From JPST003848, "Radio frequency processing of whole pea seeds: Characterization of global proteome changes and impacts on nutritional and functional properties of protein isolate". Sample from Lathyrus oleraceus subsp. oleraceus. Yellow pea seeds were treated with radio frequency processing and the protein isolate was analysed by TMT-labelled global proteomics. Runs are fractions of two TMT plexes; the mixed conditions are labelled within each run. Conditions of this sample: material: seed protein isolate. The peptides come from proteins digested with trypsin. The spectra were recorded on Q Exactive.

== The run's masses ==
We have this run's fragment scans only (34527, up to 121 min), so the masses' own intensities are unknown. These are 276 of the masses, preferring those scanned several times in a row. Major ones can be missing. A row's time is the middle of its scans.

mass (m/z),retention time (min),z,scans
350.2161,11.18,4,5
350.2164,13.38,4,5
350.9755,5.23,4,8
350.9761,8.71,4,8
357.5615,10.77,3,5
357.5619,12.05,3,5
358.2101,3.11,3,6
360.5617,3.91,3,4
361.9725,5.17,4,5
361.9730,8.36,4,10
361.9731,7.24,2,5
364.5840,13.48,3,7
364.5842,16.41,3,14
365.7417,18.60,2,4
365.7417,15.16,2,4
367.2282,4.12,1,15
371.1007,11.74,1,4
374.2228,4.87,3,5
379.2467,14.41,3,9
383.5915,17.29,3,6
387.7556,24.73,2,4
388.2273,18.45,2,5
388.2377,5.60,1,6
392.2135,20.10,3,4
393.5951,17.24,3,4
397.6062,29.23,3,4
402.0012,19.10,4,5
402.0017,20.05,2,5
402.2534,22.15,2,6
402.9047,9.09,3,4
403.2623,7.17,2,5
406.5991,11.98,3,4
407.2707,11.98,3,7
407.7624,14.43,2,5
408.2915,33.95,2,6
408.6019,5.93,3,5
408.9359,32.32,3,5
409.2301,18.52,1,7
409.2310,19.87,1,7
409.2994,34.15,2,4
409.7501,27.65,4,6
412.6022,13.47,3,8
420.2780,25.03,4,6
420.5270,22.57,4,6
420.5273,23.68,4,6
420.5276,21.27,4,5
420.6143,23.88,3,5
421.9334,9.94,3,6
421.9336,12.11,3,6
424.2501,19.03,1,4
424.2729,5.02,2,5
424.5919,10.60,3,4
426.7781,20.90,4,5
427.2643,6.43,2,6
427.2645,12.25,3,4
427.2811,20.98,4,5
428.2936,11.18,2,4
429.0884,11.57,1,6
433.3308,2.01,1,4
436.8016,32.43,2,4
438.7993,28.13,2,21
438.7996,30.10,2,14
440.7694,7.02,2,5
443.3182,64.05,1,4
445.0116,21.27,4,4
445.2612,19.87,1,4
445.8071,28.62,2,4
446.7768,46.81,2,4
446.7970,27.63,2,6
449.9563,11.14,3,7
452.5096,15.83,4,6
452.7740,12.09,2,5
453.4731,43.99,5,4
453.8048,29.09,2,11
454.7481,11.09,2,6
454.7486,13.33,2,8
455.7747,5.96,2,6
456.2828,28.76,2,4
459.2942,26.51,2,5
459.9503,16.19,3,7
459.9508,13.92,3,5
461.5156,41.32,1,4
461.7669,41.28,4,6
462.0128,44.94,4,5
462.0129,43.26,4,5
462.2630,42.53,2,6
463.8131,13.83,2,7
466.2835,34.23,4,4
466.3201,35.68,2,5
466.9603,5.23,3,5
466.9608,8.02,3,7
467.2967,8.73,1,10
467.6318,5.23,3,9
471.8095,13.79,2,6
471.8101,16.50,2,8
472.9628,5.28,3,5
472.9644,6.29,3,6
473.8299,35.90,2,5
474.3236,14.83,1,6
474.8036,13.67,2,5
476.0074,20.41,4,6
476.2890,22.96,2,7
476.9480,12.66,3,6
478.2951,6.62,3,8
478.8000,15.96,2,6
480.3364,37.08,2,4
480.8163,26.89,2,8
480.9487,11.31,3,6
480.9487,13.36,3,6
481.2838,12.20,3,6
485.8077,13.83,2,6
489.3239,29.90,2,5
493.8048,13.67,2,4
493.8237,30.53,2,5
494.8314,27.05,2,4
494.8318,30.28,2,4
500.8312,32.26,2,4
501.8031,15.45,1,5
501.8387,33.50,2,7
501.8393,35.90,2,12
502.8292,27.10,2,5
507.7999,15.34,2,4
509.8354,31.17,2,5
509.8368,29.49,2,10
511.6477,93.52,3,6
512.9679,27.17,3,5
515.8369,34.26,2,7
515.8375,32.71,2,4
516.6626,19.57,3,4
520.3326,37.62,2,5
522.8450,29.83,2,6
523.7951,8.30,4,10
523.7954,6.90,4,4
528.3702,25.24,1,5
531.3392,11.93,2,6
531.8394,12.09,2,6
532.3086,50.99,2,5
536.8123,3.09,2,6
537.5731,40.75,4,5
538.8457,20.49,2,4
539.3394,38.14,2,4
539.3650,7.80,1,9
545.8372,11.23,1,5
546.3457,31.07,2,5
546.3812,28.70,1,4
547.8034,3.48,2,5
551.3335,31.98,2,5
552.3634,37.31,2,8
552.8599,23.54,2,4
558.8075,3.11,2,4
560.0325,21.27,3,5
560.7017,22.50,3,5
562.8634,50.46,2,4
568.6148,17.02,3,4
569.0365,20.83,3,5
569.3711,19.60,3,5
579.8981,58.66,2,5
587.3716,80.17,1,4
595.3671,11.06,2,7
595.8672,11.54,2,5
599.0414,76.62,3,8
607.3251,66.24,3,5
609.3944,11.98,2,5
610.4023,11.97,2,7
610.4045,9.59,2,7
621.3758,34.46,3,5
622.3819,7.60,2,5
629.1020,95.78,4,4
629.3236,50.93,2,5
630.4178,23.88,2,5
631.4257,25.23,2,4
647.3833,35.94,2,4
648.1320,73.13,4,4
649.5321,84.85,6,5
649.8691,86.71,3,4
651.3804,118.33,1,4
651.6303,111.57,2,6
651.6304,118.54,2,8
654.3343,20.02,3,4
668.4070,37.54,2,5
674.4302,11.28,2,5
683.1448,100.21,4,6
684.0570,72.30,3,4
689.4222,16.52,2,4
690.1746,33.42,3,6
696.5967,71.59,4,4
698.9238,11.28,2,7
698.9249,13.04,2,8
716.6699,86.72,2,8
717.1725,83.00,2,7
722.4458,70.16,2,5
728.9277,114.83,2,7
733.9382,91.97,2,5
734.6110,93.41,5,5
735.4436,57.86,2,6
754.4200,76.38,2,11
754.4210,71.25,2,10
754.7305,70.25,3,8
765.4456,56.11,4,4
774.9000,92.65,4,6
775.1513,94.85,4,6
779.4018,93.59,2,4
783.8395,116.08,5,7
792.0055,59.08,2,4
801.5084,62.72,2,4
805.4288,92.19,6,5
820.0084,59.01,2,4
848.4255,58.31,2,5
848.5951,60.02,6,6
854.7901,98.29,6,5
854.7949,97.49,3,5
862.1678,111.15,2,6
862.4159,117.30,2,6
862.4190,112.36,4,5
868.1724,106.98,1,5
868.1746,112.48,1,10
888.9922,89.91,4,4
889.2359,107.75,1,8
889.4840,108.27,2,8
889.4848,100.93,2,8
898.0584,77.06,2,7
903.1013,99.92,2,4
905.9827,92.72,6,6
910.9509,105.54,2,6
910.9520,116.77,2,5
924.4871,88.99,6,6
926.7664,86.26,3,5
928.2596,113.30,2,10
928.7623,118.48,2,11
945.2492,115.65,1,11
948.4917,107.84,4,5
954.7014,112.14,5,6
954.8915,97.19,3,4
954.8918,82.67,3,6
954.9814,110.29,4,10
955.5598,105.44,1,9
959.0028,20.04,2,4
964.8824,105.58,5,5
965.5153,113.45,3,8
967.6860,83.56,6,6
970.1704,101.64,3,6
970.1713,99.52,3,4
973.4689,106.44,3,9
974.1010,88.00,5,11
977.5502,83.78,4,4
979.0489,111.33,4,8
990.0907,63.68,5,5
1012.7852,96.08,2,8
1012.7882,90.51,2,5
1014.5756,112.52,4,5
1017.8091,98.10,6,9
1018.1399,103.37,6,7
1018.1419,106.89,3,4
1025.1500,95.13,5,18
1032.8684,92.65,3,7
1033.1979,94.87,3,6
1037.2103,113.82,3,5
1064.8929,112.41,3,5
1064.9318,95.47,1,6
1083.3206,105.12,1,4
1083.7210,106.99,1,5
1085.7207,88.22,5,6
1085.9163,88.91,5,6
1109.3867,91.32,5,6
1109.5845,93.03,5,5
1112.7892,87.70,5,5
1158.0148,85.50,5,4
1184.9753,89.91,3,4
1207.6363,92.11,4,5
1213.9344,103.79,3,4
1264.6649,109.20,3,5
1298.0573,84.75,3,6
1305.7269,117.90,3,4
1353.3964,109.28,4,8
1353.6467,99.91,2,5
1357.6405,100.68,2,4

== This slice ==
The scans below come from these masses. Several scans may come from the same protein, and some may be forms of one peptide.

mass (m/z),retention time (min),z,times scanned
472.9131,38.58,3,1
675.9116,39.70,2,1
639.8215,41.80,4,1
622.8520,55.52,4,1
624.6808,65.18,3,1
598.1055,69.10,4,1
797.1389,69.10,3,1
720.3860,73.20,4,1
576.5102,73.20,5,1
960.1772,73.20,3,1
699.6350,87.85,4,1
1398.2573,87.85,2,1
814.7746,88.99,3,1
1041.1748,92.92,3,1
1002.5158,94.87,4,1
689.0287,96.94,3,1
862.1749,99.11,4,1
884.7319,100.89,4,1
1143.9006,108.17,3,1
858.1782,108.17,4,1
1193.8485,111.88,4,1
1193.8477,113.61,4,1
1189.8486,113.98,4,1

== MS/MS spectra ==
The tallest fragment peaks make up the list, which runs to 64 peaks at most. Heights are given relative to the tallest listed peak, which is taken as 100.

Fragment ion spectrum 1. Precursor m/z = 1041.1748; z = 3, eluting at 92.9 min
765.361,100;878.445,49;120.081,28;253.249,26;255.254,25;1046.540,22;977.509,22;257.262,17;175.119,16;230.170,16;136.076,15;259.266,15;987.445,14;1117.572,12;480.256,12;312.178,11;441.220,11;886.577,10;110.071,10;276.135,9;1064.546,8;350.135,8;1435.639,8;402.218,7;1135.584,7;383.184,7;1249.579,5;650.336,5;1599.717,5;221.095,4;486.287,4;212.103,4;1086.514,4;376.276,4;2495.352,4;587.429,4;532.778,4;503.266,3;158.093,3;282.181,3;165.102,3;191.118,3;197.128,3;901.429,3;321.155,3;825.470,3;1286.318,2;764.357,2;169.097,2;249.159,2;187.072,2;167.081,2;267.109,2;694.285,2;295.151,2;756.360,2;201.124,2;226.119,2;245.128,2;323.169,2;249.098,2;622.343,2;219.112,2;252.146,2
Top hit: (tmt)-GDTFDIVSAFQIYGEYVSGSISDEHR
Probability correct: 99%
Protein: dihydroxy-acid dehydratase (KIW84_014941, A0A9D5BNY2)
Fragment ions:
ion	m/z
imm(H)	110.071
imm(F)	120.081
imm(Y)	136.076
y1-NH3	158.093
y1	175.119
internal-GE	187.072
internal-AF-CO	191.118
internal-SI	201.124
internal-AF	219.112
tag ion	230.170
internal-EH-H2O	249.098
internal-EH	267.109
internal-FQ	276.135
y2-NH3	295.151
y2	312.178
internal-YGE	350.135
b2	402.218
y3	441.220
b3	503.266
a4	622.343
b4	650.336
y6	756.360
b5	765.361
b6	878.445
b7	977.509
y9	987.445
b8-H2O	1046.540
b8	1064.546
y10	1086.514
b9-H2O	1117.572
b9	1135.584
y11	1249.579
y13	1435.639

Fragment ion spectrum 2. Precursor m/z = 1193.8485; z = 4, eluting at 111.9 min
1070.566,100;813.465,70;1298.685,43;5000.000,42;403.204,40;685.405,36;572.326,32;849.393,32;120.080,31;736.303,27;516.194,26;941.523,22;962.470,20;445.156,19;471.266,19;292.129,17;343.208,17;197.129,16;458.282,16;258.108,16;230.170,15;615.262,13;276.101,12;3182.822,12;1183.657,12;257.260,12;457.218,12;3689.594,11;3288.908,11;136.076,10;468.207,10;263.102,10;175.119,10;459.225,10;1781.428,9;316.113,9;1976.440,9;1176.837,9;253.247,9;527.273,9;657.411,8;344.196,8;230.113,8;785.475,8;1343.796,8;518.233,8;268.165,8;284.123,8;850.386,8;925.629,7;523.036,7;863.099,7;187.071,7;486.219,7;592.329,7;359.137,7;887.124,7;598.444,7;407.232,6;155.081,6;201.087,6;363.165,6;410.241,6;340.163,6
Top hit: (tmt)-LDNLQQEIDFLTALYQAELSQM(ox)QTQISETNVILSMDNNR
Probability correct: 90%
Protein: Keratin, type II cytoskeletal 1 (KRT1, P04264, Homo sapiens) (or a close relative), a common contaminant
Fragment ions:
ion	m/z
imm(F)	120.080
imm(Y)	136.076
y1	175.119
internal-AE	201.087
internal-QT	230.113
tag ion	230.170
internal-QE	258.108
internal-DF	263.102
internal-QM(ox)	276.101
internal-YQ	292.129
internal-YQA	363.165
y3	403.204
b2	458.282
internal-QEID	486.219
y4	518.233
b3	572.326
a4	657.411
b4	685.405
y6	736.303
a5	785.475
b5	813.465
y7	849.393
b6	941.523
y8	962.470
b7	1070.566
b8	1183.657
b9	1298.685

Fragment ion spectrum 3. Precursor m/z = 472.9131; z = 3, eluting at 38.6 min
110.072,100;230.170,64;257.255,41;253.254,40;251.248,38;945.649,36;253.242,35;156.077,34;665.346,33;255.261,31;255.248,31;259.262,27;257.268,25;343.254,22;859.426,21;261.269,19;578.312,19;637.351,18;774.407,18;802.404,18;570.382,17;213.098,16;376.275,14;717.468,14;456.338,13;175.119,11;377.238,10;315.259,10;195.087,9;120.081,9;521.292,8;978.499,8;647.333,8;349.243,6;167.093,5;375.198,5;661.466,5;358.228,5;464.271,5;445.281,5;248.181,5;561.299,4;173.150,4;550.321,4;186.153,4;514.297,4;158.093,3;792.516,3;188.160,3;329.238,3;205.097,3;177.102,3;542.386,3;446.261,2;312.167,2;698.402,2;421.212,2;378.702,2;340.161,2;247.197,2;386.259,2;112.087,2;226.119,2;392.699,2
Top hit: (tmt)-FSGGSHGFVVGH
Probability correct: 99%
Protein: dihydroxy-acid dehydratase (KIW84_014941, A0A9D5BNY2)
Fragment ions:
ion	m/z
imm(H)	110.072
imm(F)	120.081
y1	156.077
y2-H2O	195.087
y2	213.098
tag ion	230.170
y3	312.167
a1	349.243
b1	377.238
b6-H2O++	392.699
b7-H2O++	421.212
b2-H2O	446.261
b2	464.271
b3	521.292
a4	550.321
b4	578.312
a5	637.351
b5-H2O	647.333
b5	665.346
a6	774.407
b6	802.404
b7	859.426

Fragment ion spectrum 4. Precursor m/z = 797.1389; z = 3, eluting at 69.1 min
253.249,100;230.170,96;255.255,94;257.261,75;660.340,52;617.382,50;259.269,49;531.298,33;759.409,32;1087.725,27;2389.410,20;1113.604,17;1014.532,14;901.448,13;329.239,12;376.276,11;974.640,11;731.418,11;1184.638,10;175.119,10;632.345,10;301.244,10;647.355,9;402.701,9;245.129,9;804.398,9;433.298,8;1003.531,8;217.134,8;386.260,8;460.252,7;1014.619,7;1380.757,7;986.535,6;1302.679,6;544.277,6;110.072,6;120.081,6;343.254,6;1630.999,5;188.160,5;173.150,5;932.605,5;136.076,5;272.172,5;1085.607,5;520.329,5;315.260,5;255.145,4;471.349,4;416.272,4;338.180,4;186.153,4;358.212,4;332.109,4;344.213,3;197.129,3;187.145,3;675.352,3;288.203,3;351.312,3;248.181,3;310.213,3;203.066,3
Top hit: (tmt)-VSDEVPFIADLK(tmt)PSGK(tmt)
Probability correct: 99%
Protein: dihydroxy-acid dehydratase (KIW84_014941, A0A9D5BNY2)
Fragment ions:
ion	m/z
imm(F)	120.081
tag ion	230.170
a1	301.244
b1	329.239
internal-SDE	332.109
internal-PFI	358.212
y1	376.276
b2	416.272
y2	433.298
y3	520.329
b3	531.298
internal-PFIAD	544.277
y4	617.382
a4	632.345
b4	660.340
a5	731.418
b5	759.409
y5	974.640
b7	1003.531
y6	1087.725
b10	1302.679
y11	1630.999
precursor	2389.410

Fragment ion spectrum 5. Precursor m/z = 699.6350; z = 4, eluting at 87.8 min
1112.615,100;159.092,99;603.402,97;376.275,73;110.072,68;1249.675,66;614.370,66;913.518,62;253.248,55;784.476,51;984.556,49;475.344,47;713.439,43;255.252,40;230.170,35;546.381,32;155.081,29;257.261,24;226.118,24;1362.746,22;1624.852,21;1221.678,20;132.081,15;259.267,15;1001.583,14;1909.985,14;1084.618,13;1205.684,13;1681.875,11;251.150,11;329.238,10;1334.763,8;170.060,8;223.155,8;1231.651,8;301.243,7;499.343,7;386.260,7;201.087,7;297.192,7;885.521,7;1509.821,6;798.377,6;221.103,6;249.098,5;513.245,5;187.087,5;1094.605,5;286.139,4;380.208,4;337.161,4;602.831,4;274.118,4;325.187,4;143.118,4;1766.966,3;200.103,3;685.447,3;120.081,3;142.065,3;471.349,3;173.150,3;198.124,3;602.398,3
Top hit: (tmt)-VGLDVAEAQHLFDGLDWPGAVK(tmt)
Probability correct: 99%
Protein: Dienelactone hydrolase domain-containing protein (KIW84_075466, A0A9D4VWR4)
Fragment ions:
ion	m/z
imm(H)	110.072
imm(F)	120.081
internal-PG	155.081
imm(W)	159.092
internal-AQ	200.103
internal-AE	201.087
internal-HL-CO	223.155
internal-PGA	226.118
tag ion	230.170
internal-HL	251.150
internal-GLD	286.139
a1	301.243
internal-PGAV	325.187
b1	329.238
internal-AQH	337.161
y1	376.275
b2	386.260
a3	471.349
y2	475.344
b3	499.343
internal-HLFD	513.245
y3	546.381
y4	603.402
b4	614.370
a5	685.447
b5	713.439
b6	784.476
a7	885.521
b7	913.518
b8	984.556
a9	1084.618
b9-H2O	1094.605
b9	1112.615
a10	1221.678
b10-H2O	1231.651
b10	1249.675
a11	1334.763
b11	1362.746
b12	1509.821
b13	1624.852
b14	1681.875
b16	1909.985

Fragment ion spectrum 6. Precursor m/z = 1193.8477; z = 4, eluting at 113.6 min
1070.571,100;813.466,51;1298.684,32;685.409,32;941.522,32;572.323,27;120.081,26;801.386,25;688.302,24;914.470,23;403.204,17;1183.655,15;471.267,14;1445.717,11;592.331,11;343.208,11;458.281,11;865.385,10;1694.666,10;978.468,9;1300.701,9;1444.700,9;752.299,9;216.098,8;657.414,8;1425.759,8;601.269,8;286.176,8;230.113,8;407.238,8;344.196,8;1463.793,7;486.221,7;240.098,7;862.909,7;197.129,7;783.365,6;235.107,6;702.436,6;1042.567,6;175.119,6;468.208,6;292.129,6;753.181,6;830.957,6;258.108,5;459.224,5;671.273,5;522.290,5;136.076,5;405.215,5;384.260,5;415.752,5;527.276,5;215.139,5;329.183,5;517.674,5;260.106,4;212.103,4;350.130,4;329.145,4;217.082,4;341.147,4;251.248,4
The same precursor as scan 2, but 2 min later. A modification may sit on another residue here, which would move the fragments between the two sites. Recurring here: scan 2's b4, b5, b6, b7, b8, b9, y1 and y3.
Top hit: (tmt)-LDNLQQEIDFLTALYQAELSQMQTQISETNVILSM(ox)DNNR
Probability correct: 90%
Protein: Keratin, type II cytoskeletal 1 (KRT1, P04264, Homo sapiens) (or a close relative), a common contaminant
Fragment ions:
ion	m/z
imm(F)	120.081
imm(Y)	136.076
y1	175.119
internal-LT-H2O	197.129
internal-QT-H2O	212.103
internal-LT	215.139
internal-SQ	216.098
internal-SE	217.082
internal-QT	230.113
internal-QE-H2O	240.098
internal-QE	258.108
internal-QM	260.106
internal-LTA	286.176
internal-YQ	292.129
internal-QAE	329.145
internal-LSQ	329.183
y3	403.204
internal-LYQ	405.215
b2	458.281
internal-QEID	486.221
b3	572.323
y5-CH4SO	601.269
a4	657.414
b4	685.409
y6-CH4SO	688.302
y6	752.299
y7-CH4SO	801.386
b5	813.466
y7	865.385
y8-CH4SO	914.470
b6	941.522
y8	978.468
a7	1042.567
b7	1070.571
b8	1183.655
b9	1298.684
y13-CH4SO	1444.700

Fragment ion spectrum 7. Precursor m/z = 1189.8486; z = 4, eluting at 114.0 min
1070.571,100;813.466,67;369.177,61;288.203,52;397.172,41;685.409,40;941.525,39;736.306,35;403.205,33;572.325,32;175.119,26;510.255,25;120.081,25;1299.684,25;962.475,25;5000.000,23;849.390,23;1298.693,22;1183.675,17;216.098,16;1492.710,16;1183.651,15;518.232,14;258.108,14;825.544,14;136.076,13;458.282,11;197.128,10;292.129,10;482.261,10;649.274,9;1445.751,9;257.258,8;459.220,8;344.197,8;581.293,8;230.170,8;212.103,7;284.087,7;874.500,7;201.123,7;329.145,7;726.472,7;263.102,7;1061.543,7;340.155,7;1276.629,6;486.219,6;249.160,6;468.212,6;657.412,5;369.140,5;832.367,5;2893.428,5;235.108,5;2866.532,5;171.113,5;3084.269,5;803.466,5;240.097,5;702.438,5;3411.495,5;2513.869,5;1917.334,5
Against scan 6, the neutral mass is about 16.00 Da lighter. The peaks in common include that scan's b4, b5, b6, b7, b8, b9, y1 and y3. Moved by the same mass: that scan's y6 to 736.306, y7 to 849.390, y8 to 962.475.
Top hit: (tmt)-LDNLQQEIDFLTALYQAELSQMQTQISETNVILSMDNNR
Probability correct: 99%
Protein: Keratin, type II cytoskeletal 1 (KRT1, P04264, Homo sapiens) (or a close relative), a common contaminant
Fragment ions:
ion	m/z
imm(F)	120.081
imm(Y)	136.076
y1	175.119
internal-LS	201.123
internal-SQ	216.098
tag ion	230.170
internal-DF-CO	235.108
internal-QE-H2O	240.097
internal-QE	258.108
internal-DF	263.102
internal-YQ	292.129
internal-QAE	329.145
y3	403.205
b2	458.282
internal-QEID	486.219
y4	518.232
b3	572.325
y5	649.274
a4	657.412
b4	685.409
y6	736.306
b5	813.466
y7-NH3	832.367
y7	849.390
b6	941.525
y8	962.475
y9	1061.543
b7	1070.571
b8	1183.651
y11	1276.629
b9	1298.693
b10	1445.751
y13	1492.710

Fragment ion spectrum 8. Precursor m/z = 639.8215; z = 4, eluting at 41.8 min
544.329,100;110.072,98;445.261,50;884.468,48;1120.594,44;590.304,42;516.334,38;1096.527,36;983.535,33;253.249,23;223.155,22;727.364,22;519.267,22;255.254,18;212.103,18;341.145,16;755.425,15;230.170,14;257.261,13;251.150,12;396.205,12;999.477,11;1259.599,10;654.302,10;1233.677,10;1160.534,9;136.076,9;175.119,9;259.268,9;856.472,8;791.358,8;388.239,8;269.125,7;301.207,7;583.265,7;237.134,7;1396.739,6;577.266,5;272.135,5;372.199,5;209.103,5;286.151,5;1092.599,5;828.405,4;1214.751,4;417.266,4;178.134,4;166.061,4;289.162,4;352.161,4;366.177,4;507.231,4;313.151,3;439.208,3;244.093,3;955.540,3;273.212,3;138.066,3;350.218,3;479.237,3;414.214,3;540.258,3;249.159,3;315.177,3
Top hit: (tmt)-ASGVPNEVHIYPGNTHAFM(ox)NR
Probability correct: 99%
Protein: Dienelactone hydrolase domain-containing protein (KIW84_075466, A0A9D4VWR4)
Fragment ions:
ion	m/z
imm(H)	110.072
imm(Y)	136.076
y1	175.119
internal-HA	209.103
internal-PN	212.103
internal-HI-CO	223.155
tag ion	230.170
internal-VH	237.134
internal-NE	244.093
internal-HI	251.150
internal-PGN	269.125
y2-NH3	272.135
a1	273.212
y2	289.162
b1	301.207
internal-PNE	341.145
internal-VHI	350.218
internal-EVH	366.177
y3-CH4SO	372.199
b2	388.239
internal-HIY	414.214
a3	417.266
b3	445.261
internal-PGNTH	507.231
a4	516.334
y4-CH4SO	519.267
b4	544.329
y4	583.265
y5-CH4SO	590.304
y5	654.302
y6-CH4SO	727.364
b6	755.425
y6	791.358
y7-CH4SO	828.405
a7	856.472
b7	884.468
a8	955.540
b8	983.535
y9-CH4SO	999.477
a9	1092.599
y10-CH4SO	1096.527
b9	1120.594
y10	1160.534
b10	1233.677
b11	1396.739

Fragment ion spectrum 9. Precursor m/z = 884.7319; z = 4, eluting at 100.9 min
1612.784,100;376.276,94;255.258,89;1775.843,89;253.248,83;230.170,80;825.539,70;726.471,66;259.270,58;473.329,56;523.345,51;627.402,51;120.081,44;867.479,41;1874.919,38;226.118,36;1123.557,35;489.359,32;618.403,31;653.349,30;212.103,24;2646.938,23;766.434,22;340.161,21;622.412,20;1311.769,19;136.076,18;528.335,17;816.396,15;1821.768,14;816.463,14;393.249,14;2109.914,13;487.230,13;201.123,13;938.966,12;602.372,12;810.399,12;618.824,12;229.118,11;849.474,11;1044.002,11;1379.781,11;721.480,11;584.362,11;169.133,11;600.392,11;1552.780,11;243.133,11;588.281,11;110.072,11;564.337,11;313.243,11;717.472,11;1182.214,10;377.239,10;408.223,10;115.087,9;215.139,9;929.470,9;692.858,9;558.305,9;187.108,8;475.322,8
Top hit: (tmt)-ENDLDIHGLFNDYVPNPVLVIIDVEPK(tmt)
Probability correct: 90%
Protein: 26S proteasome non-ATPase regulatory subunit 7 A (KIW84_021159, A0A9D4YBK0)
Fragment ions:
ion	m/z
imm(H)	110.072
imm(F)	120.081
imm(Y)	136.076
tag ion	230.170
y1	376.276
internal-VPNP	408.223
y2	473.329
y3-H2O	584.362
b3	588.281
y3	602.372
b9++	618.824
b5	816.396
y5	816.463
b6	929.470
b8	1123.557
b12	1612.784
b13	1775.843
b14	1874.919
Another precursor seems to contribute: (tmt)-GQLVVVPQNFVVAEQAGEEEGLEYVVFK(tmt) (4+, m/z 884.73): y2 523.345, b3 528.335, y3 622.412, b4 627.402, y4 721.480, b5 726.471, b6 825.539, b10 1311.769

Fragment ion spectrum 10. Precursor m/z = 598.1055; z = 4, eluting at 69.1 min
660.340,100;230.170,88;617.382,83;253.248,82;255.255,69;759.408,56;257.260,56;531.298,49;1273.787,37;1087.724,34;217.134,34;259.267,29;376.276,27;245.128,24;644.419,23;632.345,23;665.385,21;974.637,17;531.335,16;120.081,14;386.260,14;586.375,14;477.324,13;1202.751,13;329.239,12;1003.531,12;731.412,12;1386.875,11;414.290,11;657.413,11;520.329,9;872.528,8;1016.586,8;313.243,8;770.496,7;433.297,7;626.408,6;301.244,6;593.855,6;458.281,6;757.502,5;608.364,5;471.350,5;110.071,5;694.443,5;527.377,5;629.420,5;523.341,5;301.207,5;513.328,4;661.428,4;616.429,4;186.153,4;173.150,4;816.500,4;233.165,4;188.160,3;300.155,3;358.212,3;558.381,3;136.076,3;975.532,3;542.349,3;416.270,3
Same neutral mass as scan 4, in a different charge state and at about the same time. Recurring here: that scan's b5, b7, y1, y2, y3, y4, y5 and y6.
Top hit: (tmt)-VSDEVPFIADLK(tmt)PSGK(tmt)
Probability correct: 99%
Protein: dihydroxy-acid dehydratase (KIW84_014941, A0A9D5BNY2)
Fragment ions:
ion	m/z
imm(F)	120.081
internal-PF-CO	217.134
tag ion	230.170
internal-PF	245.128
internal-IAD	300.155
a1	301.244
b1	329.239
internal-PFI	358.212
y1	376.276
b2	416.270
y2	433.297
internal-LK(tmt)	471.350
y3	520.329
b3	531.298
internal-K(tmt)PS	542.349
internal-DLK(tmt)	586.375
y4	617.382
a4	632.345
internal-ADLK(tmt)	657.413
b4	660.340
a5	731.412
b5	759.408
y5	974.637
a7	975.532
b7	1003.531
y6	1087.724
y7	1202.751
y8	1273.787
y9	1386.875

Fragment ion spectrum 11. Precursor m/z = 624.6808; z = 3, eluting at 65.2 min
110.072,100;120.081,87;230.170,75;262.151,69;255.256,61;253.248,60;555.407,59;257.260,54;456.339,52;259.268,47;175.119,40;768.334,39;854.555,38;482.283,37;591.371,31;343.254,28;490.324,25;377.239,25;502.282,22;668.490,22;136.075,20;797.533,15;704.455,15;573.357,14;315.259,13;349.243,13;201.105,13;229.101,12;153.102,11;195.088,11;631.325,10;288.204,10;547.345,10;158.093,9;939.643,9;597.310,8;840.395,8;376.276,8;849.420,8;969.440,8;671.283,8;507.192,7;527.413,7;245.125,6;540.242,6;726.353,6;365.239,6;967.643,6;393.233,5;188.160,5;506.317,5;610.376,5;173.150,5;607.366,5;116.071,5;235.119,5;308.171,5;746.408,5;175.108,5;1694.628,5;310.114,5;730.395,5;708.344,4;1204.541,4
Top hit: (tmt)-ILVIEGLHPMYDSR
Probability correct: 99%
Protein: Phosphoribulokinase (KIW84_024088, A0A9D4YIG8)
Fragment ions:
ion	m/z
imm(H)	110.072
imm(Y)	136.075
y1-NH3	158.093
y1	175.119
internal-PM-CO	201.105
internal-PM	229.101
tag ion	230.170
internal-HP	235.119
y2-NH3	245.125
y2	262.151
internal-GLH	308.171
a1	315.259
b1	343.254
b2	456.339
internal-PMYD	507.192
a3	527.413
y4	540.242
b3	555.407
b4	668.490
y5	671.283
y6	768.334
b5	797.533
b6	854.555
a7	939.643
b7	967.643
y10	1204.541

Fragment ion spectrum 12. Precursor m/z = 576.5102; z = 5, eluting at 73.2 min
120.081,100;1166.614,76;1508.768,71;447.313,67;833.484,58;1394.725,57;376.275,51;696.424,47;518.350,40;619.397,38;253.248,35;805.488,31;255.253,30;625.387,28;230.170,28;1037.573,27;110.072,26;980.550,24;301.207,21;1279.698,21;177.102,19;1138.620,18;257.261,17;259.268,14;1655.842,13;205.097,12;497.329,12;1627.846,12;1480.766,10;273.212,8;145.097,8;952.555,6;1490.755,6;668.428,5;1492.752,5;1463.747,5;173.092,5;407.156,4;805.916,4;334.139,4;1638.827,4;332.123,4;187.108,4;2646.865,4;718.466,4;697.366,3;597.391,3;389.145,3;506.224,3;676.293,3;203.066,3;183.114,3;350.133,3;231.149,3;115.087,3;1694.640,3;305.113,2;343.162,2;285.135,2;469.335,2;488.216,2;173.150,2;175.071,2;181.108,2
Top hit: (tmt)-APVQAHFGELDNFVGFSDVTAAK(tmt)
Probability correct: 85%
Alternatives: (tmt)-APVQAHFGELDNFVGFDSVTAAK(tmt) - 15%
Protein: Dienelactone hydrolase domain-containing protein (KIW84_075466, A0A9D4VWR4)
Fragment ions (first sequence):
ion	m/z
imm(H)	110.072
imm(F)	120.081
internal-TA-CO	145.097
internal-TA	173.092
internal-SD-CO	175.071
internal-FG-CO	177.102
internal-SD	203.066
internal-FG	205.097
tag ion	230.170
a1	273.212
internal-HF	285.135
b1	301.207
internal-FSD-H2O	332.123
internal-FGE	334.139
internal-LDN	343.162
internal-FSD	350.133
y1	376.275
internal-GFSD	407.156
y2	447.313
a3	469.335
b3	497.329
y3	518.350
a4	597.391
y4	619.397
b4	625.387
a5	668.428
b5	696.424
y5	718.466
a6	805.488
b6	833.484
a7	952.555
b7	980.550
b8	1037.573
a9	1138.620
b9	1166.614
b10	1279.698
b11	1394.725
a12	1480.766
b12-H2O	1490.755
b12	1508.768
a13	1627.846
b13	1655.842

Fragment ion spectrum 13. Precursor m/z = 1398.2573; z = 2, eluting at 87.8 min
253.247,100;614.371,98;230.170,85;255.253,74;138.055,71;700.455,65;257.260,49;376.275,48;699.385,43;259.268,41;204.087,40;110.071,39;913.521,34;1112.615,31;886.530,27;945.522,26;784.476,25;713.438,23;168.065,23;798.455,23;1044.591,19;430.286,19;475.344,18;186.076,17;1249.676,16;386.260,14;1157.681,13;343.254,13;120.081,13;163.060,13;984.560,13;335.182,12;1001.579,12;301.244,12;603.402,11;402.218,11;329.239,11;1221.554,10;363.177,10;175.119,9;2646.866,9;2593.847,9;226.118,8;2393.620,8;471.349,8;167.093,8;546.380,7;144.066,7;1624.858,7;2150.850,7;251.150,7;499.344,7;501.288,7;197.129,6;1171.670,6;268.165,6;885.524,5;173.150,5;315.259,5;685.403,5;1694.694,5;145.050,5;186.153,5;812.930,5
The same neutral mass as scan 5, at another charge and at about the same time. The peaks in common include scan 5's b8, b9, b10, b13, y1, y2, y3 and y4.
Top hit: (tmt)-VGLDVAEAQHLFDGLDWPGAVK(tmt)
Probability correct: 99%
Protein: Dienelactone hydrolase domain-containing protein (KIW84_075466, A0A9D4VWR4)
Fragment ions:
ion	m/z
imm(H)	110.071
imm(F)	120.081
internal-PGA	226.118
tag ion	230.170
a1	301.244
b1	329.239
y1	376.275
b2	386.260
a3	471.349
y2	475.344
b3	499.344
y3	546.380
y4	603.402
b4	614.371
y5	700.455
b5	713.438
b6	784.476
b13++	812.930
a7	885.524
y6	886.530
b7	913.521
b8	984.560
b9	1112.615
y9	1171.670
b10	1249.676
b13	1624.858

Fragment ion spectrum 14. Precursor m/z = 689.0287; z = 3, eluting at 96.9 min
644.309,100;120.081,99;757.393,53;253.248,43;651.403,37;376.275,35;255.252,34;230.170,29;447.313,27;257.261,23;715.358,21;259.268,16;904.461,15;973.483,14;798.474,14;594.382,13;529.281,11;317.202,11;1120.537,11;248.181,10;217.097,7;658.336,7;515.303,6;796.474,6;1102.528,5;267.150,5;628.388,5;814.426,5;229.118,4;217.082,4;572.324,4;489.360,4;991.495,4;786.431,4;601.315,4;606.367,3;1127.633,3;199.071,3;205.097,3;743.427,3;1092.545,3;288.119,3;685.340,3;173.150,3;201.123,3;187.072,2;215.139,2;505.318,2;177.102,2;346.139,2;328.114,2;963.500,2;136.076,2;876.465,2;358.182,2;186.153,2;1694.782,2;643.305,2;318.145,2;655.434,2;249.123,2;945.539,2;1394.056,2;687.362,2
Top hit: (tmt)-SPDDIFSEFFGFAK(tmt)
Probability correct: 99%
Protein: J domain-containing protein (KIW84_076706, A0A9D5A1I4)
Fragment ions:
ion	m/z
imm(F)	120.081
internal-FG-CO	177.102
internal-SE-H2O	199.071
internal-DI-CO	201.123
internal-FG	205.097
internal-SE	217.082
internal-DI	229.118
tag ion	230.170
b1	317.202
internal-PDD	328.114
y1	376.275
y2	447.313
b3	529.281
y3	594.382
b4	644.309
y4	651.403
b5	757.393
y5	798.474
a6	876.465
b6	904.461
y6	945.539
a7	963.500
b7-H2O	973.483
b7	991.495
a8	1092.545
b8-H2O	1102.528
b8	1120.537

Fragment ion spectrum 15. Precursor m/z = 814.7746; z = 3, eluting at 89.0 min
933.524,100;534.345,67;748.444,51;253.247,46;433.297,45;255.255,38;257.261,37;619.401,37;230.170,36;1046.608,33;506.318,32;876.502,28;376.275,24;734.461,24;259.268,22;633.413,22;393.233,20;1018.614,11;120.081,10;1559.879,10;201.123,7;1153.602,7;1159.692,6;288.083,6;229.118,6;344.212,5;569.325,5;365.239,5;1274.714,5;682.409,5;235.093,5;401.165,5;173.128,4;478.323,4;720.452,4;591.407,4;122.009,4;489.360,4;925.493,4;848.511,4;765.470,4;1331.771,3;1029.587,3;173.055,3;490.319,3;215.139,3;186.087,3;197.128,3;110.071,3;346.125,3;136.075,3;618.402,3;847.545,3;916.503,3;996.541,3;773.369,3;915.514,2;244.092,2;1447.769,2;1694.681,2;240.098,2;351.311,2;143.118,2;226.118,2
Top hit: [+229.1629]-YLLEQGLLDGDC[+45.9877]LTVTGK[+229.1629]
Probability correct: 90%
Protein: dihydroxy-acid dehydratase (KIW84_014941, A0A9D5BNY2)
Fragment ions:
ion	m/z
imm(Y)	136.075
internal-DG	173.055
internal-TV-CO	173.128
internal-QG	186.087
internal-LT-H2O	197.128
internal-TV	201.123
internal-LT	215.139
internal-LD	229.118
tag ion	230.170
internal-DGD	288.083
a1	365.239
y1	376.275
b1	393.233
internal-LDGD	401.165
y2	433.297
a2	478.323
b2	506.318
y3	534.345
a3	591.407
b3	619.401
y4	633.413
a4	720.452
y5	734.461
b4	748.444
y6	847.545
a5	848.511
b5	876.502
b6-H2O	915.514
b6-NH3	916.503
b6	933.524
y7	996.541
a7	1018.614
b7-NH3	1029.587
b7	1046.608
b8	1159.692
b9	1274.714

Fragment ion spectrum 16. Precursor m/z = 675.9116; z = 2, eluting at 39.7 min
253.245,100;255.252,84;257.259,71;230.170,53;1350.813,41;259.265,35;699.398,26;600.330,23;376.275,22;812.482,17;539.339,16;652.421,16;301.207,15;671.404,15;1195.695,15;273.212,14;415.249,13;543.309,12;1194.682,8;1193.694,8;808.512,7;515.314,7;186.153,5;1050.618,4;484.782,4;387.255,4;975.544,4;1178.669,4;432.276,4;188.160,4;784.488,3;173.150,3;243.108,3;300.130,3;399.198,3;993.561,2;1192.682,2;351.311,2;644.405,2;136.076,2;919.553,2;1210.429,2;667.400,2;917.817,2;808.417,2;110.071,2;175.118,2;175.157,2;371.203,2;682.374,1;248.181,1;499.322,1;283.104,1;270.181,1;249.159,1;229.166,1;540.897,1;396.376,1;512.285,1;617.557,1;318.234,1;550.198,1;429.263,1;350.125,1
Top hit: (tmt)-ANQGVLYK(tmt)
Probability correct: 99%
Protein: dihydroxy-acid dehydratase (KIW84_014941, A0A9D5BNY2)
Fragment ions:
ion	m/z
imm(Y)	136.076
tag ion	230.170
internal-GVL	270.181
a1	273.212
internal-NQG	300.130
b1	301.207
y1	376.275
a2	387.255
internal-NQGV	399.198
b2	415.249
a3	515.314
y2	539.339
b3	543.309
b4	600.330
y3	652.421
precursor-NH3++	667.400
a5	671.404
b5-NH3	682.374
b5	699.398
a6	784.488
y5	808.512
b6	812.482
y6-NH3	919.553
b7	975.544
y7	1050.618
precursor	1350.813

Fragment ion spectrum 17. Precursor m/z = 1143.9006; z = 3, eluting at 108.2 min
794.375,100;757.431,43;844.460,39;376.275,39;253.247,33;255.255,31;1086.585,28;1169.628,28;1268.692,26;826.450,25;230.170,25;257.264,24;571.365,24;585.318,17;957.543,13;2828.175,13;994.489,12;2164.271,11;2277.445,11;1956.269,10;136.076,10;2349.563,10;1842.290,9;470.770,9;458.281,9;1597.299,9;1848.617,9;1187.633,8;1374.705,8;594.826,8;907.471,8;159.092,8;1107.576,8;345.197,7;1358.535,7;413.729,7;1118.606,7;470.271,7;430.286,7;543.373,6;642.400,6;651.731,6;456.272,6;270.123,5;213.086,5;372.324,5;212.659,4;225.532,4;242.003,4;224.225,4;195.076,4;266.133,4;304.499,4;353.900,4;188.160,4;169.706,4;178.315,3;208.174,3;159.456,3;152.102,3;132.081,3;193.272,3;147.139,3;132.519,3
Top hit: [+229.1629]-DLIADSIETVMAAQWYDGNISIPGC[+45.9877]DK[+229.1629]
Probability correct: 90%
Protein: dihydroxy-acid dehydratase (KIW84_014941, A0A9D5BNY2)
Fragment ions:
ion	m/z
imm(Y)	136.076
imm(W)	159.092
tag ion	230.170
b1	345.197
y1	376.275
a2	430.286
b2	458.281
a3	543.373
b3	571.365
b4	642.400
b5	757.431
y5	794.375
b6-H2O	826.450
b6	844.460
b7	957.543
y7	994.489
b8	1086.585
y8	1107.576
b9-H2O	1169.628
b9	1187.633
b10-H2O	1268.692

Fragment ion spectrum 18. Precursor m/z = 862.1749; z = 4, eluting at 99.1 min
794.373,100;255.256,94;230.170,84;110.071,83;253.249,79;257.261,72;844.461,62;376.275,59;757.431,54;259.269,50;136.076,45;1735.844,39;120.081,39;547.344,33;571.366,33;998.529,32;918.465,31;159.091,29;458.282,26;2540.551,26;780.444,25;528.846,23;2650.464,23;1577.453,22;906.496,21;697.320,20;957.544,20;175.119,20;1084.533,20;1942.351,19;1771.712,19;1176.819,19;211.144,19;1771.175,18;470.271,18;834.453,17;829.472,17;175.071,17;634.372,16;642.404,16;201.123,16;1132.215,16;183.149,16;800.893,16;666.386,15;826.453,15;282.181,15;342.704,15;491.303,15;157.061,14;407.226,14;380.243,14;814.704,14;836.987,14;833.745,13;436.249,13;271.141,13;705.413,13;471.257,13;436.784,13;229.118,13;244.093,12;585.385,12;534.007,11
Compared with scan 17, this peptide measures about 15.99 Da heavier. Recurring here: that scan's b2, b3, b4, b5, b6, b7, y1 and y5.
Top hit: [+229.1629]-DLIADSIETVM[+15.9949]AAQWYDGNISIPGC[+45.9877]DK[+229.1629]
Probability correct: 90%
Protein: dihydroxy-acid dehydratase (KIW84_014941, A0A9D5BNY2)
Fragment ions:
ion	m/z
imm(Y)	136.076
imm(W)	159.091
tag ion	230.170
internal-AAQ	271.141
y1	376.275
b2	458.282
y2	491.303
b3	571.366
b4	642.404
y4	697.320
b5	757.431
y5	794.373
b6-H2O	826.453
b6	844.461
b7	957.544

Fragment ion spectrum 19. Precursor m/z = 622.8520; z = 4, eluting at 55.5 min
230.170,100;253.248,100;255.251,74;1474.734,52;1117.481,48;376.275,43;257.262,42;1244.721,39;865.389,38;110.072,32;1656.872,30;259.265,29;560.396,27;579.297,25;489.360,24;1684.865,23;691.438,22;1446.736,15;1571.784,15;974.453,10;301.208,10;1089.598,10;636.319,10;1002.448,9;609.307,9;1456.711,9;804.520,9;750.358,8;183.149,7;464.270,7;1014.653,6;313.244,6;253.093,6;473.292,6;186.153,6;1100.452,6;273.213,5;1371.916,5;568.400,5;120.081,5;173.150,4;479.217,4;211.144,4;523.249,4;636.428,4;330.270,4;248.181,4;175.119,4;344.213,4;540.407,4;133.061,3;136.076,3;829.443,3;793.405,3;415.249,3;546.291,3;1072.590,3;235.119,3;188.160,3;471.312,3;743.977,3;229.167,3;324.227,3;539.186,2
Top hit: (tmt)-AYDGNDHDK(tmt)PLLMAIK(tmt)
Probability correct: 99%
Protein: Membrane steroid-binding protein 1 (KIW84_065398, A0A9D4WCW2)
Fragment ions:
ion	m/z
imm(H)	110.072
imm(Y)	136.076
internal-PL-CO	183.149
internal-PL	211.144
tag ion	230.170
internal-DH	253.093
a1	273.213
b1	301.208
internal-PLL	324.227
y1	376.275
b2	464.270
internal-DK(tmt)	473.292
y2	489.360
y3	560.396
internal-K(tmt)PL	568.400
b3	579.297
b4	636.319
y4	691.438
y9++	743.977
b5	750.358
y5	804.520
b6	865.389
a7	974.453
b7	1002.448
y7	1014.653
b8-NH3	1100.452
b8	1117.481
y8	1371.916
a9	1446.736
b9-H2O	1456.711
b9	1474.734
b10	1571.784
a11	1656.872
b11	1684.865

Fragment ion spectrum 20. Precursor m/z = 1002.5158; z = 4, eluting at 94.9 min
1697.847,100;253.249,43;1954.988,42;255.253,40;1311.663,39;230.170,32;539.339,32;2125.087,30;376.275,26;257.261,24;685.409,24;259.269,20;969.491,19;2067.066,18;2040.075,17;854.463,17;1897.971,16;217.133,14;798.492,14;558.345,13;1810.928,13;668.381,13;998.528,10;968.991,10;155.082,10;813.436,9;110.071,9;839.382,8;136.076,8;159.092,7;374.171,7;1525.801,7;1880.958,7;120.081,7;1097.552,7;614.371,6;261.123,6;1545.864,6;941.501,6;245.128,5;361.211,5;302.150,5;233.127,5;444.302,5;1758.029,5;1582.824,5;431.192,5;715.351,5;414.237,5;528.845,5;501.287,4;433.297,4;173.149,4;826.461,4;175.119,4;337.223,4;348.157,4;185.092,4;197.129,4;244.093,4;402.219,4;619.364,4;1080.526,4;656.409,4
Top hit: (tmt)-MSFEDK(tmt)DLTGDISGLGPFELDALQDWEYK(tmt)
Probability correct: 99%
Protein: Membrane steroid-binding protein 1 (KIW84_065398, A0A9D4WCW2)
Fragment ions:
ion	m/z
imm(F)	120.081
imm(Y)	136.076
internal-GP	155.082
imm(W)	159.092
internal-PF-CO	217.133
tag ion	230.170
internal-QD	244.093
internal-PF	245.128
internal-GPF	302.150
b1	361.211
internal-PFE	374.171
y1	376.275
internal-GPFE	431.192
y2	539.339
y3	668.381
b5	839.382
y4	854.463
b14-H2O++	968.991
y5	969.491
y6-NH3	1080.526
y6	1097.552
b7	1311.663
b9	1525.801
b10	1582.824
b11	1697.847
b12	1810.928
b13-NH3	1880.958
b13	1897.971
b14	1954.988
b16	2125.087

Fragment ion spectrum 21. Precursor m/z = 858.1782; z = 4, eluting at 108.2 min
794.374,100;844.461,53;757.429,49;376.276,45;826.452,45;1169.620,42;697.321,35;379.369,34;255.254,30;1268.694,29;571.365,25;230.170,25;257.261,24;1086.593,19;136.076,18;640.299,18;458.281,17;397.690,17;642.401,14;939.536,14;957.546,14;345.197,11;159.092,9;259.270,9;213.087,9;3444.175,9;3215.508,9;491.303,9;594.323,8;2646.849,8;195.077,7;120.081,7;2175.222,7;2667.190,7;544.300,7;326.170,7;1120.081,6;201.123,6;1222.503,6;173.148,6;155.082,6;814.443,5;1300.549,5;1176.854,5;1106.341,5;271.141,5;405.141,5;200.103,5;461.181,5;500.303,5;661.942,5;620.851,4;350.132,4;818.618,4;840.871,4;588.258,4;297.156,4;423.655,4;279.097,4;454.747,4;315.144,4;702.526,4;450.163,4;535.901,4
Same neutral mass as scan 17, in a different charge state and at about the same time. The peaks in common include that scan's b3, b4, b5, b6, b7, b8, y1 and y5.
Top hit: [+229.1629]-DLIADSIETVMAAQWYDGNISIPGC[+45.9877]DK[+229.1629]
Probability correct: 90%
Protein: dihydroxy-acid dehydratase (KIW84_014941, A0A9D5BNY2)
Fragment ions:
ion	m/z
imm(Y)	136.076
internal-PG	155.082
imm(W)	159.092
internal-AQ	200.103
internal-SI	201.123
tag ion	230.170
internal-AAQ	271.141
internal-YD	279.097
internal-QW	315.144
b1	345.197
y1	376.276
y5++	397.690
internal-YDGN	450.163
b2	458.281
y2	491.303
b3	571.365
y3	640.299
b4	642.401
y4	697.321
b5	757.429
y5	794.374
b6-H2O	826.452
b6	844.461
b7-H2O	939.536
b7	957.546
b8	1086.593
b9-H2O	1169.620
b10-H2O	1268.694

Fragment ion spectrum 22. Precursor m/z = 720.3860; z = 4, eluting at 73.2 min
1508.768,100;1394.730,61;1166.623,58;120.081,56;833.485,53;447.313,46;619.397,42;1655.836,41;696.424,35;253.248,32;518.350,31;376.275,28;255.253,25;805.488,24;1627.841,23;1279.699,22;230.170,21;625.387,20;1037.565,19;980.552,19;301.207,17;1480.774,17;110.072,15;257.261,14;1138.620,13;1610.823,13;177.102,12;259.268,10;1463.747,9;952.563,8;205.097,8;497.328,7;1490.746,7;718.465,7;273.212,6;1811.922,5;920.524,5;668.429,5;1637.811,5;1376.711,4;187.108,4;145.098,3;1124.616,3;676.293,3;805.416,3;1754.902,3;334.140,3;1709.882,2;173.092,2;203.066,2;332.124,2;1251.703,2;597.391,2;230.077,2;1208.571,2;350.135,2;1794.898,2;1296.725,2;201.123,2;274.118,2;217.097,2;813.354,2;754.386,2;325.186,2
The same neutral mass as scan 12, in a different charge state and at about the same time. The peaks in common include scan 12's b11, b12, b13, y1, y2, y3, y4 and y5.
Top hit: (tmt)-APVQAHFGELDNFVGFSDVTAAK(tmt)
Probability correct: 90%
Alternatives: (tmt)-APVQAHFGELDNFVGFDSVTAAK(tmt) - 5%
Protein: Dienelactone hydrolase domain-containing protein (KIW84_075466, A0A9D4VWR4)
Fragment ions (first sequence):
ion	m/z
imm(H)	110.072
imm(F)	120.081
internal-TA-CO	145.098
internal-TA	173.092
internal-FG-CO	177.102
internal-VT	201.123
internal-SD	203.066
internal-FG	205.097
internal-DN	230.077
tag ion	230.170
a1	273.212
b1	301.207
internal-PVQ	325.186
internal-FSD-H2O	332.124
internal-FGE	334.140
internal-FSD	350.135
y1	376.275
y2	447.313
b3	497.328
y3	518.350
a4	597.391
y4	619.397
b4	625.387
a5	668.429
b5	696.424
y5	718.465
a6	805.488
b6	833.485
y7	920.524
b7	980.552
b8	1037.565
y9	1124.616
a9	1138.620
b9	1166.623
a10	1251.703
b10	1279.699
b11-H2O	1376.711
b11	1394.730
a12	1480.774
b12-H2O	1490.746
b12	1508.768
a13	1627.841
b13	1655.836
b14	1754.902
b15-NH3	1794.898
b15	1811.922

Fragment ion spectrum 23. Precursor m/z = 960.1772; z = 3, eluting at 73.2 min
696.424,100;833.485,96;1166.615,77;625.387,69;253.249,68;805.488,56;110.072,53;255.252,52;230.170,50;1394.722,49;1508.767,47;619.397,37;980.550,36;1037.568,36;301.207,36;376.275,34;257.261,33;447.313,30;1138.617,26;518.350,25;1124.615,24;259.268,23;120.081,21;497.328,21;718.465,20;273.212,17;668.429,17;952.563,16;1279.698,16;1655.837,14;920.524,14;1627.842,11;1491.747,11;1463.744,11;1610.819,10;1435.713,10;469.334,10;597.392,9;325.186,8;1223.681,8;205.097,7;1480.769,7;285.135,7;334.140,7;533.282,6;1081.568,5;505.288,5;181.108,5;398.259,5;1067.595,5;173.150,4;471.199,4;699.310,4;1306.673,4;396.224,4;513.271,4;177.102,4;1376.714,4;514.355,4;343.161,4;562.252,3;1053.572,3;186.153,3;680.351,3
The same neutral mass as scan 12, at another charge and at about the same time. The peaks in common include scan 12's b11, b12, b13, y1, y2, y3, y4 and y5.
Top hit: (tmt)-APVQAHFGELDNFVGFSDVTAAK(tmt)
Probability correct: 90%
Alternatives: (tmt)-APVQAHFGELDNFVGFDSVTAAK(tmt) - 5%
Protein: Dienelactone hydrolase domain-containing protein (KIW84_075466, A0A9D4VWR4)
Fragment ions (first sequence):
ion	m/z
imm(H)	110.072
imm(F)	120.081
internal-FG-CO	177.102
internal-FG	205.097
tag ion	230.170
a1	273.212
internal-HF	285.135
b1	301.207
internal-PVQ	325.186
internal-FGE	334.140
internal-LDN	343.161
y1	376.275
internal-PVQA	396.224
b2	398.259
y2	447.313
a3	469.334
internal-HFGE	471.199
b3	497.328
y3	518.350
internal-PVQAH	533.282
a4	597.392
y4	619.397
b4	625.387
a5	668.429
internal-PVQAHF	680.351
b5	696.424
y5	718.465
a6	805.488
b6	833.485
y7	920.524
b7	980.550
b8	1037.568
y8	1067.595
y9	1124.615
a9	1138.617
b9	1166.615
y10	1223.681
b10	1279.698
b11-H2O	1376.714
b11	1394.722
a12	1480.769
b12-NH3	1491.747
b12	1508.767
a13	1627.842
b13	1655.837

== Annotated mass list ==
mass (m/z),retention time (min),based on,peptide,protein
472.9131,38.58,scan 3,(tmt)-FSGGSHGFVVGH,dihydroxy-acid dehydratase (A0A9D5BNY2)
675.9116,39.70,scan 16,(tmt)-ANQGVLYK(tmt),dihydroxy-acid dehydratase (A0A9D5BNY2)
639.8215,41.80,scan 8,(tmt)-ASGVPNEVHIYPGNTHAFM(ox)NR,Dienelactone hydrolase domain-containing protein (A0A9D4VWR4)
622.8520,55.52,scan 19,(tmt)-AYDGNDHDK(tmt)PLLMAIK(tmt),Membrane steroid-binding protein 1 (A0A9D4WCW2)
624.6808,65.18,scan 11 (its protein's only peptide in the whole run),(tmt)-ILVIEGLHPMYDSR,Phosphoribulokinase (A0A9D4YIG8) (rests on one peptide)
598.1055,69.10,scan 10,(tmt)-VSDEVPFIADLK(tmt)PSGK(tmt),dihydroxy-acid dehydratase (A0A9D5BNY2)
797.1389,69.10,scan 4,(tmt)-VSDEVPFIADLK(tmt)PSGK(tmt),dihydroxy-acid dehydratase (A0A9D5BNY2)
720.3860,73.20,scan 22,(tmt)-APVQAHFGELDNFVGFSDVTAAK(tmt),Dienelactone hydrolase domain-containing protein (A0A9D4VWR4)
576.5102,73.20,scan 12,(tmt)-APVQAHFGELDNFVGFSDVTAAK(tmt),Dienelactone hydrolase domain-containing protein (A0A9D4VWR4)
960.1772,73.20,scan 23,(tmt)-APVQAHFGELDNFVGFSDVTAAK(tmt),Dienelactone hydrolase domain-containing protein (A0A9D4VWR4)
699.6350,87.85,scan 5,(tmt)-VGLDVAEAQHLFDGLDWPGAVK(tmt),Dienelactone hydrolase domain-containing protein (A0A9D4VWR4)
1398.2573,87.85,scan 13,(tmt)-VGLDVAEAQHLFDGLDWPGAVK(tmt),Dienelactone hydrolase domain-containing protein (A0A9D4VWR4)
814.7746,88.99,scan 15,[+229.1629]-YLLEQGLLDGDC[+45.9877]LTVTGK[+229.1629],dihydroxy-acid dehydratase (A0A9D5BNY2)
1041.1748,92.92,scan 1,(tmt)-GDTFDIVSAFQIYGEYVSGSISDEHR,dihydroxy-acid dehydratase (A0A9D5BNY2)
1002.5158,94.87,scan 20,(tmt)-MSFEDK(tmt)DLTGDISGLGPFELDALQDWEYK(tmt),Membrane steroid-binding protein 1 (A0A9D4WCW2)
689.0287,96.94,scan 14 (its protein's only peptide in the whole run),(tmt)-SPDDIFSEFFGFAK(tmt),J domain-containing protein (A0A9D5A1I4) (rests on one peptide)
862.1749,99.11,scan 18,[+229.1629]-DLIADSIETVM[+15.9949]AAQWYDGNISIPGC[+45.9877]DK[+229.1629],dihydroxy-acid dehydratase (A0A9D5BNY2)
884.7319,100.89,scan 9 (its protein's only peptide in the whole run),(tmt)-ENDLDIHGLFNDYVPNPVLVIIDVEPK(tmt),26S proteasome non-ATPase regulatory subunit 7 A (A0A9D4YBK0) (rests on one peptide)
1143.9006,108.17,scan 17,[+229.1629]-DLIADSIETVMAAQWYDGNISIPGC[+45.9877]DK[+229.1629],dihydroxy-acid dehydratase (A0A9D5BNY2)
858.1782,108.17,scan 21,[+229.1629]-DLIADSIETVMAAQWYDGNISIPGC[+45.9877]DK[+229.1629],dihydroxy-acid dehydratase (A0A9D5BNY2)
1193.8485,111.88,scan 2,(tmt)-LDNLQQEIDFLTALYQAELSQM(ox)QTQISETNVILSMDNNR,"KRT1 of Homo sapiens (or a close relative), a contaminant"
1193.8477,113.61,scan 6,(tmt)-LDNLQQEIDFLTALYQAELSQMQTQISETNVILSM(ox)DNNR,"KRT1 of Homo sapiens (or a close relative), a contaminant"
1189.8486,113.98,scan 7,(tmt)-LDNLQQEIDFLTALYQAELSQMQTQISETNVILSMDNNR,"KRT1 of Homo sapiens (or a close relative), a contaminant"

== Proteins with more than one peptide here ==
- Scans 1, 3, 4, 10, 15, 16, 17, 18 and 21: 6 peptides of dihydroxy-acid dehydratase (KIW84_014941, A0A9D5BNY2). These scans cover residues 168-194, 225-250, 366-381, 399-416, 541-552 and 604-611 of its 627 residues.
- Scans 5, 8, 12, 13, 22 and 23: 3 peptides of Dienelactone hydrolase domain-containing protein (KIW84_075466, A0A9D4VWR4). These scans cover residues 104-125, 186-208 and 216-236 of its 274 residues.
- Scans 19 and 20: 2 peptides of Membrane steroid-binding protein 1 (KIW84_065398, A0A9D4WCW2). These scans cover residues 81-96 and 130-158 of its 220 residues.